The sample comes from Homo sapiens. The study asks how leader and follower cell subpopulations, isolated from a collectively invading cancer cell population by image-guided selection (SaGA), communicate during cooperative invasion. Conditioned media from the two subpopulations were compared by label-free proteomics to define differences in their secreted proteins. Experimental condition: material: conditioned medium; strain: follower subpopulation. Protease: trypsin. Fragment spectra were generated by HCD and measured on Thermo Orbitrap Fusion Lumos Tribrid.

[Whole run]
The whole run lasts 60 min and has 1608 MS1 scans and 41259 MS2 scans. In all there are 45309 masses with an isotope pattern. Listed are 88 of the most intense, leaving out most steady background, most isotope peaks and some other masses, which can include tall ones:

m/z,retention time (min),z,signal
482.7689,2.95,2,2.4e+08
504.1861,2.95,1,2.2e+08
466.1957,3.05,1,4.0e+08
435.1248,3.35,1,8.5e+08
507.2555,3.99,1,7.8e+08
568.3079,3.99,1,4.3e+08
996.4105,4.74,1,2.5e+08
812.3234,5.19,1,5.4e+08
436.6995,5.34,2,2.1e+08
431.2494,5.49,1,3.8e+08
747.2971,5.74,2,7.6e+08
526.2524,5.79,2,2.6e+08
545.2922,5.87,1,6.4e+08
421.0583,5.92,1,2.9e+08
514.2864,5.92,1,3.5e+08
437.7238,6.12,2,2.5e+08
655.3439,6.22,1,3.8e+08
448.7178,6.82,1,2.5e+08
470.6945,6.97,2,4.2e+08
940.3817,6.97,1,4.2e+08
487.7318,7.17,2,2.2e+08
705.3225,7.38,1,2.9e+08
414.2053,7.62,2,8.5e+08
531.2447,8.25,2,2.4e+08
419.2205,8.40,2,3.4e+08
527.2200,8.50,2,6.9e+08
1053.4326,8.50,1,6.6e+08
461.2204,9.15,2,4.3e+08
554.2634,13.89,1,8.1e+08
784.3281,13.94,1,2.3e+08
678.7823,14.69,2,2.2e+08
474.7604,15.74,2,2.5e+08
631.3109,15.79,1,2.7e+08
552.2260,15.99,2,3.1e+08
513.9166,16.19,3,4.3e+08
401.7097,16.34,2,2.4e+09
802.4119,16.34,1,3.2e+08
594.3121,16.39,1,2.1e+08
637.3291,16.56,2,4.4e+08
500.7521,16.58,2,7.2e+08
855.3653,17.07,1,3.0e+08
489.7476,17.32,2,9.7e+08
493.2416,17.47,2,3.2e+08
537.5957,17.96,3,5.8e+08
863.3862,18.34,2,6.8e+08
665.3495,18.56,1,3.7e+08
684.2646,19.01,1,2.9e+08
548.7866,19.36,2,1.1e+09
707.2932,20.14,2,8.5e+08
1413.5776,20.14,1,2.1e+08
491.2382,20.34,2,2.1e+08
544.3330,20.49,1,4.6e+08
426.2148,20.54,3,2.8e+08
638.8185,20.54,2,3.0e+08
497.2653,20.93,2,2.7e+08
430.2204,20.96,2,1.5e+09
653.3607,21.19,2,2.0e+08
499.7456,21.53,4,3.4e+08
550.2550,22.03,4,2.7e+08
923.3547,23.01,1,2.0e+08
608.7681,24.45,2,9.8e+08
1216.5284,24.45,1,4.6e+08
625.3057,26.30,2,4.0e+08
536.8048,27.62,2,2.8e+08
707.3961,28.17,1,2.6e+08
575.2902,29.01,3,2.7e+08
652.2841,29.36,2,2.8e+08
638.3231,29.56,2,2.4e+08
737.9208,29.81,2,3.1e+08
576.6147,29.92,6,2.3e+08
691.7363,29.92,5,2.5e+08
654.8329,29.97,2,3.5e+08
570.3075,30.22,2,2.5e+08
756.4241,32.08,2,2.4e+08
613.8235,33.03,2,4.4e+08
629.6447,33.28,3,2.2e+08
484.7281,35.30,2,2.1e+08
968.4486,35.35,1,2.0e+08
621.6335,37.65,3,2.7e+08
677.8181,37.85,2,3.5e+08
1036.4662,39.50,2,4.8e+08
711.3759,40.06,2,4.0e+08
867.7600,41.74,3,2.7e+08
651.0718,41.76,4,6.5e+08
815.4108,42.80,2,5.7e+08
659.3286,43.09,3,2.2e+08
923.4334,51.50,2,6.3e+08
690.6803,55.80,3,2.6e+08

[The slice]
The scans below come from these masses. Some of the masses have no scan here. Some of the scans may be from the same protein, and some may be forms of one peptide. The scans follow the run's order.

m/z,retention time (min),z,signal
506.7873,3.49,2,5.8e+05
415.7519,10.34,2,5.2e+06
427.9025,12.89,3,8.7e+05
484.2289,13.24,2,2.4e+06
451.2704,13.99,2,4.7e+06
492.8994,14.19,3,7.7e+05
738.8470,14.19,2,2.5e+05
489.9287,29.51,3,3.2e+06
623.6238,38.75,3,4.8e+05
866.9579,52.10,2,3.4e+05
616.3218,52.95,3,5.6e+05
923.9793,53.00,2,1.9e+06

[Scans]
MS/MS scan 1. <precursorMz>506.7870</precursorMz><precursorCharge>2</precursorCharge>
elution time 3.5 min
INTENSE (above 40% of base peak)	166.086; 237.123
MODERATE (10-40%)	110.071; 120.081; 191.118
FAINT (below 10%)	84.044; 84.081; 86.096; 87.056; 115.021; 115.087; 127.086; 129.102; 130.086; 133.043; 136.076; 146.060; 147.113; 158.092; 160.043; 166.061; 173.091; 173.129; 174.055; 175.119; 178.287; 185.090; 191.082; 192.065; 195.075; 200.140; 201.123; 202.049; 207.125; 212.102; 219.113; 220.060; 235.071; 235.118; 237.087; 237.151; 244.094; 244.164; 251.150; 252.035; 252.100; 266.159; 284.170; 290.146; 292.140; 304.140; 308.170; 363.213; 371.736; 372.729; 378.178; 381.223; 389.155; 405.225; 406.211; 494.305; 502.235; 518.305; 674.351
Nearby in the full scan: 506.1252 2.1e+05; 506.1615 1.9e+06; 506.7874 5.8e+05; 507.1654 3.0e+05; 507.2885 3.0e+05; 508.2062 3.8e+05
Putative peptide: NPGHLLPHK, 0.90
Protein: Plasma alpha-L-fucosidase (FUCA2, Q9BTY2)
Assigned peaks: 84.081 imm(K-17), 86.096 imm(L/I), 87.056 a1, 110.071 imm(H), 129.102 y1-18, 130.086 y1-17, 147.113 y1, 195.075 b2-17, 212.102 b2, 252.100 b3-17, 266.159 y2-18, 284.170 y2, 363.213 y3-18, 372.729 y6(2+), 381.223 y3, 389.155 b4-17, 494.305 y4, 502.235 b5-17

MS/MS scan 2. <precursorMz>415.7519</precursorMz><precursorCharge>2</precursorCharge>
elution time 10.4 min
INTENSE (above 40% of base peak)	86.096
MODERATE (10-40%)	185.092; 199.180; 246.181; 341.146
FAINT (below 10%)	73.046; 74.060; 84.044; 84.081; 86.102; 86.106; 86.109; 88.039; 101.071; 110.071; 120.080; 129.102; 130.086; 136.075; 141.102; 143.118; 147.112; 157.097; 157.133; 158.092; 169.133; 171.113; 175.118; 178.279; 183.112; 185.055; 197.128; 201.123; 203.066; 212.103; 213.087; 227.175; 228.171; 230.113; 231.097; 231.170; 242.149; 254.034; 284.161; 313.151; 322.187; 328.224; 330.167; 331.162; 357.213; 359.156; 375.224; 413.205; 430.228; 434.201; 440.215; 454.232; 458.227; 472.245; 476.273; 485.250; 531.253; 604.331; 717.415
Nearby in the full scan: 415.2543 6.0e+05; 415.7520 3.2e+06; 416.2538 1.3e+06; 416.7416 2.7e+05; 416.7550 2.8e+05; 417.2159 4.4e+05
Putative peptide: ILGATEVK, 0.99
Protein: Plasma alpha-L-fucosidase (FUCA2, Q9BTY2)
Assigned peaks: 74.060 imm(T), 84.044 imm(E-18), 84.081 imm(K-17), 86.096 imm(L/I), 129.102 y1-18, 130.086 y1-17, 143.118 LG-28 internal, 147.112 y1, 171.113 LG internal, 199.180 a2, 212.103 GAT-18 internal, 213.087 TE-18 internal, 227.175 b2, 228.171 y2-18, 230.113 GAT internal, 231.097 TE internal, 242.149 LGA internal, 246.181 y2, 330.167 TEV internal, 357.213 y3-18, 359.156 GATE internal, 375.224 y3, 476.273 y4, 604.331 y6, 717.415 y7

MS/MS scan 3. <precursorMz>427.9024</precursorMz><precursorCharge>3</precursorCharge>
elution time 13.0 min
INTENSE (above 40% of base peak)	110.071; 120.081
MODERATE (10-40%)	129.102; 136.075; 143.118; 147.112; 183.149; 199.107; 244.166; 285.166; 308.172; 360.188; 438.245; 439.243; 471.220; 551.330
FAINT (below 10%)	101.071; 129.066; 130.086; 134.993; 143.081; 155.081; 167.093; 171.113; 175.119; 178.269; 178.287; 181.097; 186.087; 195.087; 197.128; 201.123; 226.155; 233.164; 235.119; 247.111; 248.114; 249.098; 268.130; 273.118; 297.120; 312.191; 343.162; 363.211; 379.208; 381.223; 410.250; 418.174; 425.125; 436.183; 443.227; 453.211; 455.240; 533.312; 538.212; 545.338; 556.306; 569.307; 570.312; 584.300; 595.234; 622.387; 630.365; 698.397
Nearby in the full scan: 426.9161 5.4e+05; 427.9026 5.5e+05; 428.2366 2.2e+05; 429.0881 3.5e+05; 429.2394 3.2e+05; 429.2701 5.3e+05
Putative peptide: PTSGQLFLGHPK, 0.99
Protein: Plasma alpha-L-fucosidase (FUCA2, Q9BTY2)
Assigned peaks: 101.071 imm(Q), 110.071 imm(H), 120.081 imm(F), 129.102 y1-18, 130.086 y1-17, 147.112 y1, 167.093 GH-28 internal, 171.113 a2, 181.097 b2-18, 186.087 GQ internal, 195.087 GH internal, 199.107 b2, 226.155 y2-18, 235.119 HP internal, 244.166 y2, 268.130 b3-18, 273.118 SGQ internal, 308.172 LGH internal, 343.162 b4, 363.211 y3-18, 381.223 y3, 438.245 y4, 443.227 a5, 453.211 b5-18, 455.240 FLGH internal, 471.220 b5, 551.330 y5, 556.306 a6, 584.300 b6, 698.397 y6

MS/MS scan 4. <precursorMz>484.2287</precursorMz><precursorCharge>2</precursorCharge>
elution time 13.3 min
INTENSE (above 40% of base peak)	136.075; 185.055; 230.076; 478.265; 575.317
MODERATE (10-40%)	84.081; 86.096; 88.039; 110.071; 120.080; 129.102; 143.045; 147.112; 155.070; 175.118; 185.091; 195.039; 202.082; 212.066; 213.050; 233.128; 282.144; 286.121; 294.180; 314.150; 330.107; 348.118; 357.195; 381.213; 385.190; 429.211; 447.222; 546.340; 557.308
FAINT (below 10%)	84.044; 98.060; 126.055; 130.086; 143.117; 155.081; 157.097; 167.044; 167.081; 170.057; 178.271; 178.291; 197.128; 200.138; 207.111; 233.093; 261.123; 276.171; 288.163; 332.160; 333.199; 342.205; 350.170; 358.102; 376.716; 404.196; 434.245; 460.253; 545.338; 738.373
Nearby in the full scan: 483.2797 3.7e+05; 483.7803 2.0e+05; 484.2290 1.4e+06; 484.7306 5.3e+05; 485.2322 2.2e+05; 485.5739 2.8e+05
Putative peptide: DNYPPSFK, 0.99
Protein: Plasma alpha-L-fucosidase (FUCA2, Q9BTY2)
Assigned peaks: 84.081 imm(K-17), 88.039 a1, 120.080 imm(F), 129.102 y1-18, 130.086 y1-17, 136.075 imm(Y), 147.112 y1, 157.097 PS-28 internal, 167.081 PS-18 internal, 185.091 PS internal, 202.082 a2, 212.066 b2-18, 213.050 b2-17, 230.076 b2, 233.128 YP-28 internal, 261.123 YP internal, 276.171 y2-18, 282.144 PPS internal, 288.163 y5(2+), 294.180 y2, 314.150 PSF-18 internal, 332.160 PSF internal, 381.213 y3, 429.211 PPSF internal, 460.253 y4-18, 478.265 y4, 557.308 y5-18, 575.317 y5, 738.373 y6

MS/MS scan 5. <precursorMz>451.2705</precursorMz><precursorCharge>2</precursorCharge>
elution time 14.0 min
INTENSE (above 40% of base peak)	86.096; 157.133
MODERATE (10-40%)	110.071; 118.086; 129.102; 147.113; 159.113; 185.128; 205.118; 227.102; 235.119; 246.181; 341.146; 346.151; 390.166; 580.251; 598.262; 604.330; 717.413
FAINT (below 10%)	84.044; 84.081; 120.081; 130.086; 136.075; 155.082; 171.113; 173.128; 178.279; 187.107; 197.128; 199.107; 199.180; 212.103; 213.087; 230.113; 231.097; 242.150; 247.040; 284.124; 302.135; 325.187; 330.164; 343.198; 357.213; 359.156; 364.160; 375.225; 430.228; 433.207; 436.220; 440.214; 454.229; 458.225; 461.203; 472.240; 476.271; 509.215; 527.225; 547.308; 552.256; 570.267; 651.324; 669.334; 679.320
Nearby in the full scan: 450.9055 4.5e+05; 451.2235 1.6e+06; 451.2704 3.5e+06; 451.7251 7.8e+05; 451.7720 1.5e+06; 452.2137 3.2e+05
Compared with scan 2, the neutral mass is about 71.04 Da heavier. Recurring here: scan 2's y1, y2, y3, y4, y6 and y7.
Putative peptide: AILGATEVK, 0.99
Protein: Plasma alpha-L-fucosidase (FUCA2, Q9BTY2)
Assigned peaks: 84.044 imm(E-18), 84.081 imm(K-17), 86.096 imm(L/I), 129.102 y1-18, 130.086 y1-17, 147.113 y1, 157.133 a2, 171.113 LG internal, 185.128 b2, 212.103 GAT-18 internal, 213.087 TE-18 internal, 230.113 GAT internal, 231.097 TE internal, 242.150 LGA internal, 246.181 y2, 284.124 ATE-18 internal, 302.135 ATE internal, 330.164 TEV internal, 343.198 LGAT internal, 357.213 y3-18, 359.156 GATE internal, 375.225 y3, 476.271 y4, 547.308 y5, 604.330 y6, 717.413 y7

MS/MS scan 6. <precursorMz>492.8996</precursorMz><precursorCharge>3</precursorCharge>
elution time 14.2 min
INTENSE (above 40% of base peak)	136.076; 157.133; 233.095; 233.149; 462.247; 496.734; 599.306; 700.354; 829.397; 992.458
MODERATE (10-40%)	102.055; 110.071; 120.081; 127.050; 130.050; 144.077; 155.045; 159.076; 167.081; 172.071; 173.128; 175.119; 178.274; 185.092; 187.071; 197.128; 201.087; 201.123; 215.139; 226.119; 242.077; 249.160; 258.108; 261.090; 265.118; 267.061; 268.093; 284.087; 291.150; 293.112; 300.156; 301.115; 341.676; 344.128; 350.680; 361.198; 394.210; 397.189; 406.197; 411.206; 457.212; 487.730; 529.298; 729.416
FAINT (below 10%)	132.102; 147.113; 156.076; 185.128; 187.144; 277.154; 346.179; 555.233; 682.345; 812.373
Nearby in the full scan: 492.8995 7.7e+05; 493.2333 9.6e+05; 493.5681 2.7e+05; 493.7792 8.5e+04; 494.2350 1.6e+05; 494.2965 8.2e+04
Putative peptide: NGEAIYETHTWR, 0.99
Protein: Plasma alpha-L-fucosidase (FUCA2, Q9BTY2)
Assigned peaks: 102.055 imm(E), 110.071 imm(H), 136.076 imm(Y), 144.077 a2, 155.045 b2-17, 157.133 AI-28 internal, 159.076 GE-28 internal, 172.071 b2, 175.119 y1, 185.128 AI internal, 187.071 GE internal, 201.087 EA internal, 249.160 IY-28 internal, 258.108 GEA internal, 265.118 YE-28 internal, 277.154 IY internal, 284.087 b3-17, 291.150 y4-18(2+), 293.112 YE internal, 300.156 y4(2+), 301.115 b3, 341.676 y5-18(2+), 350.680 y5(2+), 361.198 y2, 406.197 y6-18(2+), 462.247 y3, 487.730 y7-18(2+), 496.734 y7(2+), 599.306 y4, 682.345 y5-18, 700.354 y5, 812.373 y6-17, 829.397 y6, 992.458 y7

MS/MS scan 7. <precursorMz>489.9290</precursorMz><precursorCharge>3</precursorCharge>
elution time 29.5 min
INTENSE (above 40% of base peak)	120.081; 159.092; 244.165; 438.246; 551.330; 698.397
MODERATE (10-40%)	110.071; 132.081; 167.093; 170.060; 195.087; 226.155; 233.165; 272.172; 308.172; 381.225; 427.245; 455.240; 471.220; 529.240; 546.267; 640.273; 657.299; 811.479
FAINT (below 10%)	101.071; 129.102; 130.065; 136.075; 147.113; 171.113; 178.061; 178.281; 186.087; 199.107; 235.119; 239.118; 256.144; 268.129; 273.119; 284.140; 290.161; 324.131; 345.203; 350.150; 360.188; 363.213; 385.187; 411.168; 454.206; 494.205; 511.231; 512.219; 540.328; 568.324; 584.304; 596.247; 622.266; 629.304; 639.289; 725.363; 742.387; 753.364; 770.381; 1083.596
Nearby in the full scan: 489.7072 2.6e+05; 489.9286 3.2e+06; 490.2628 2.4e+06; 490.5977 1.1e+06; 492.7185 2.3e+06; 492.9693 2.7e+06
Relative to scan 3, this peptide measures about 186.08 Da heavier. The peaks in common include scan 3's y1, y2, y3, y4, y5 and y6. Shifted by that mass: scan 3's b2 to 385.187 (b3 here), b4 to 529.240 (b5 here), b5 to 657.299 (b6 here), b6 to 770.381 (b7 here).
Putative peptide: WPTSGQLFLGHPK, 0.99
Protein: Plasma alpha-L-fucosidase (FUCA2, Q9BTY2)
Assigned peaks: 101.071 imm(Q), 110.071 imm(H), 120.081 imm(F), 129.102 y1-18, 147.113 y1, 159.092 imm(W), 167.093 GH-28 internal, 171.113 LG internal, 186.087 GQ internal, 195.087 GH internal, 199.107 PT internal, 226.155 y2-18, 235.119 HP internal, 244.165 y2, 256.144 a2, 273.119 SGQ internal, 284.140 b2, 308.172 LGH internal, 363.213 y3-18, 381.225 y3, 385.187 b3, 438.246 y4, 454.206 b4-18, 455.240 FLGH internal, 471.220 PTSGQ internal, 511.231 b5-18, 529.240 b5, 551.330 y5, 584.304 PTSGQL internal, 629.304 a6, 639.289 b6-18, 640.273 b6-17, 657.299 b6, 698.397 y6, 742.387 a7, 753.364 b7-17, 770.381 b7, 811.479 y7, 1083.596 y10

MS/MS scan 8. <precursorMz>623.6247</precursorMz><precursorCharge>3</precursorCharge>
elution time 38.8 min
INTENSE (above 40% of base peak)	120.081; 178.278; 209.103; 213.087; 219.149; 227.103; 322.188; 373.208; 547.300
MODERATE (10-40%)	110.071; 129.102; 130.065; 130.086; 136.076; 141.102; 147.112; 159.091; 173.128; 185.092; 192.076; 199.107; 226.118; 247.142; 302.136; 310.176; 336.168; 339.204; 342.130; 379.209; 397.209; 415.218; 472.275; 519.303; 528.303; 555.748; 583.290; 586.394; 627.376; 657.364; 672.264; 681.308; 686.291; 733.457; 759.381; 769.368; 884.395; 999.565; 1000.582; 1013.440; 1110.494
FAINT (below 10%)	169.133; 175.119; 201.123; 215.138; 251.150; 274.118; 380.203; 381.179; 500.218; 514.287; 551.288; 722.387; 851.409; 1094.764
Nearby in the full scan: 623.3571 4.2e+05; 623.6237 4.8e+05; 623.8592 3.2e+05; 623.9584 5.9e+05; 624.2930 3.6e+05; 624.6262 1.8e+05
Putative peptide: AHIGPAPDPEDWWSYK, 0.99
Protein: Carbonic anhydrase-related protein 11 (CA11, O75493)
Assigned peaks: 110.071 imm(H), 129.102 y1-18, 130.086 y1-17, 136.076 imm(Y), 147.112 y1, 159.091 imm(W), 185.092 PD-28 internal, 199.107 y3(2+), 209.103 b2, 213.087 PD internal, 226.118 GPA internal, 227.103 PE internal, 251.150 HI internal, 274.118 WS internal, 310.176 y2, 322.188 b3, 339.204 IGPA internal, 342.130 DPE internal, 379.209 b4, 381.179 PAPD internal, 397.209 y3, 519.303 a6, 547.300 b6, 555.748 y8(2+), 583.290 y4, 759.381 b8, 769.368 y5, 884.395 y6, 1013.440 y7, 1110.494 y8

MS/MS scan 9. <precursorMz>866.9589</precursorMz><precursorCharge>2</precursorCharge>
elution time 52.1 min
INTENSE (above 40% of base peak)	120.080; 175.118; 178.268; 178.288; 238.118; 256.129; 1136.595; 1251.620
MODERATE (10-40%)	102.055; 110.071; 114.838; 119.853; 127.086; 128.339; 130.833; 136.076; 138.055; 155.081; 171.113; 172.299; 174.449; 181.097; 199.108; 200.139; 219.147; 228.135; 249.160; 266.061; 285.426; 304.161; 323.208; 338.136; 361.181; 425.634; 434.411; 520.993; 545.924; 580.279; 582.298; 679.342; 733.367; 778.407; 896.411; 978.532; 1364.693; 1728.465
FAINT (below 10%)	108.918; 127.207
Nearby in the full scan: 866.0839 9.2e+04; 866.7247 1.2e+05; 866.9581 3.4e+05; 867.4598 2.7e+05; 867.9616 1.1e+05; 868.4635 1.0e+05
Putative peptide: IGPTLDGTISVVFEER, 0.99
Protein: Plasma alpha-L-fucosidase (FUCA2, Q9BTY2)
Assigned peaks: 102.055 imm(E), 120.080 imm(F), 171.113 b2, 175.118 y1, 238.118 GPT-18 internal, 256.129 GPT internal, 304.161 y2, 580.279 y4, 679.342 y5, 778.407 y6, 978.532 y8, 1136.595 y10, 1251.620 y11, 1364.693 y12

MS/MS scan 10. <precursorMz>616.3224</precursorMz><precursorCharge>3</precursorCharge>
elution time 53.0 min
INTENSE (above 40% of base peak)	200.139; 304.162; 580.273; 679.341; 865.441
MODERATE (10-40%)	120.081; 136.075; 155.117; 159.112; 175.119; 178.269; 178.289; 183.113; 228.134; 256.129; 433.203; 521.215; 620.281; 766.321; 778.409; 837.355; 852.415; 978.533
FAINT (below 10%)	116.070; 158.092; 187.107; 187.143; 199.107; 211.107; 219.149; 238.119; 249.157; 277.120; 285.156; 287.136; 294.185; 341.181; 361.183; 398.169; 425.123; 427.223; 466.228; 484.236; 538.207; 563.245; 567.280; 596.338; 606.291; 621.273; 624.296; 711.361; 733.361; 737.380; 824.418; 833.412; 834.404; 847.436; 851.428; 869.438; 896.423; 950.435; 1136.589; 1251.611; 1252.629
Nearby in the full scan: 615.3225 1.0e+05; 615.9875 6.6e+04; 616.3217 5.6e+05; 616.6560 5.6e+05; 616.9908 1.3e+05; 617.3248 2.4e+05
Compared with scan 9, the neutral mass is about 114.04 Da heavier. Shared peaks include scan 9's y1, y2, y4, y5, y6, y8, y10 and y11. Moved by the same mass: scan 9's b2 to 285.156 (b3 here).
Putative peptide: NIGPTLDGTISVVFEER, 0.99
Protein: Plasma alpha-L-fucosidase (FUCA2, Q9BTY2)
Assigned peaks: 120.081 imm(F), 158.092 y1-17, 159.112 SV-28 internal, 175.119 y1, 187.107 SV internal, 199.107 PT internal, 200.139 a2, 211.107 b2-17, 228.134 b2, 238.119 GPT-18 internal, 256.129 GPT internal, 277.120 FE internal, 285.156 b3, 287.136 y2-17, 304.162 y2, 433.203 y3, 466.228 b5-17, 563.245 y4-17, 580.273 y4, 596.338 b6, 679.341 y5, 711.361 b7, 778.409 y6, 847.436 y7-18, 851.428 b9-18, 852.415 b9-17, 865.441 y7, 869.438 b9, 978.533 y8, 1136.589 y10, 1251.611 y11

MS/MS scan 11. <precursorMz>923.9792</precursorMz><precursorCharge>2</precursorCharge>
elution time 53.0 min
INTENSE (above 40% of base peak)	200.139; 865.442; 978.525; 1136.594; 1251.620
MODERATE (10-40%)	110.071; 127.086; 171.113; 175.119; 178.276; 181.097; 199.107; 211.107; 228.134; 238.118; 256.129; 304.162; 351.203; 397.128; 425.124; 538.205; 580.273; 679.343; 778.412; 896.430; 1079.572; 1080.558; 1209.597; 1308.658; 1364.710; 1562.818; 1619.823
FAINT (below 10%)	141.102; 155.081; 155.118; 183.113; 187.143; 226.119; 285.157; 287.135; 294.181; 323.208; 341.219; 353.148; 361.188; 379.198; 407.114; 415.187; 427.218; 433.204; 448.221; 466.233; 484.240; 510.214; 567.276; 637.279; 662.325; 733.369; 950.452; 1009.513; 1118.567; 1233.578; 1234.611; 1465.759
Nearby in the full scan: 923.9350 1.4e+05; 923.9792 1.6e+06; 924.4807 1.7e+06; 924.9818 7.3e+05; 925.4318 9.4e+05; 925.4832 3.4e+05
Same neutral mass as scan 10, at another charge and at about the same time. Shared peaks include that scan's y3, y4, y5, y6, y7, y8, y10 and y11.
Putative peptide: NIGPTLDGTISVVFEER, 0.99
Protein: Plasma alpha-L-fucosidase (FUCA2, Q9BTY2)
Assigned peaks: 127.086 GP-28 internal, 155.081 GP internal, 171.113 IG internal, 175.119 y1, 181.097 PT-18 internal, 199.107 PT internal, 200.139 a2, 211.107 b2-17, 228.134 b2, 238.118 GPT-18 internal, 256.129 GPT internal, 285.157 b3, 287.135 y2-17, 304.162 y2, 427.218 PTLD internal, 433.204 y3, 466.233 b5-17, 484.240 PTLDG internal, 580.273 y4, 679.343 y5, 778.412 y6, 865.442 y7, 978.525 y8, 1079.572 y9, 1136.594 y10, 1251.620 y11, 1364.710 y12, 1465.759 y13, 1562.818 y14, 1619.823 y15

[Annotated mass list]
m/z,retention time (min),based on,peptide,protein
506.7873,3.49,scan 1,NPGHLLPHK,FUCA2
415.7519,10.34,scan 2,ILGATEVK,FUCA2
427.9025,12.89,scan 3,PTSGQLFLGHPK,FUCA2
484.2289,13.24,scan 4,DNYPPSFK,FUCA2
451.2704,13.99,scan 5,AILGATEVK,FUCA2
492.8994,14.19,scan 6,NGEAIYETHTWR,FUCA2
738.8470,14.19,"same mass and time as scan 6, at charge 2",NGEAIYETHTWR,FUCA2
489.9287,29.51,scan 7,WPTSGQLFLGHPK,FUCA2
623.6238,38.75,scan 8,AHIGPAPDPEDWWSYK,CA11
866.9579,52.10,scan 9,IGPTLDGTISVVFEER,FUCA2
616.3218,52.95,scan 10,NIGPTLDGTISVVFEER,FUCA2
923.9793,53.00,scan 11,NIGPTLDGTISVVFEER,FUCA2

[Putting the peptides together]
- Scans 1, 2, 3, 4, 5, 6, 7, 9, 10 and 11: 9 peptides of Plasma alpha-L-fucosidase (FUCA2, Q9BTY2). These scans cover residues 92-99, 282-290, 336-352, 363-374 and 402-423 of its 467 residues.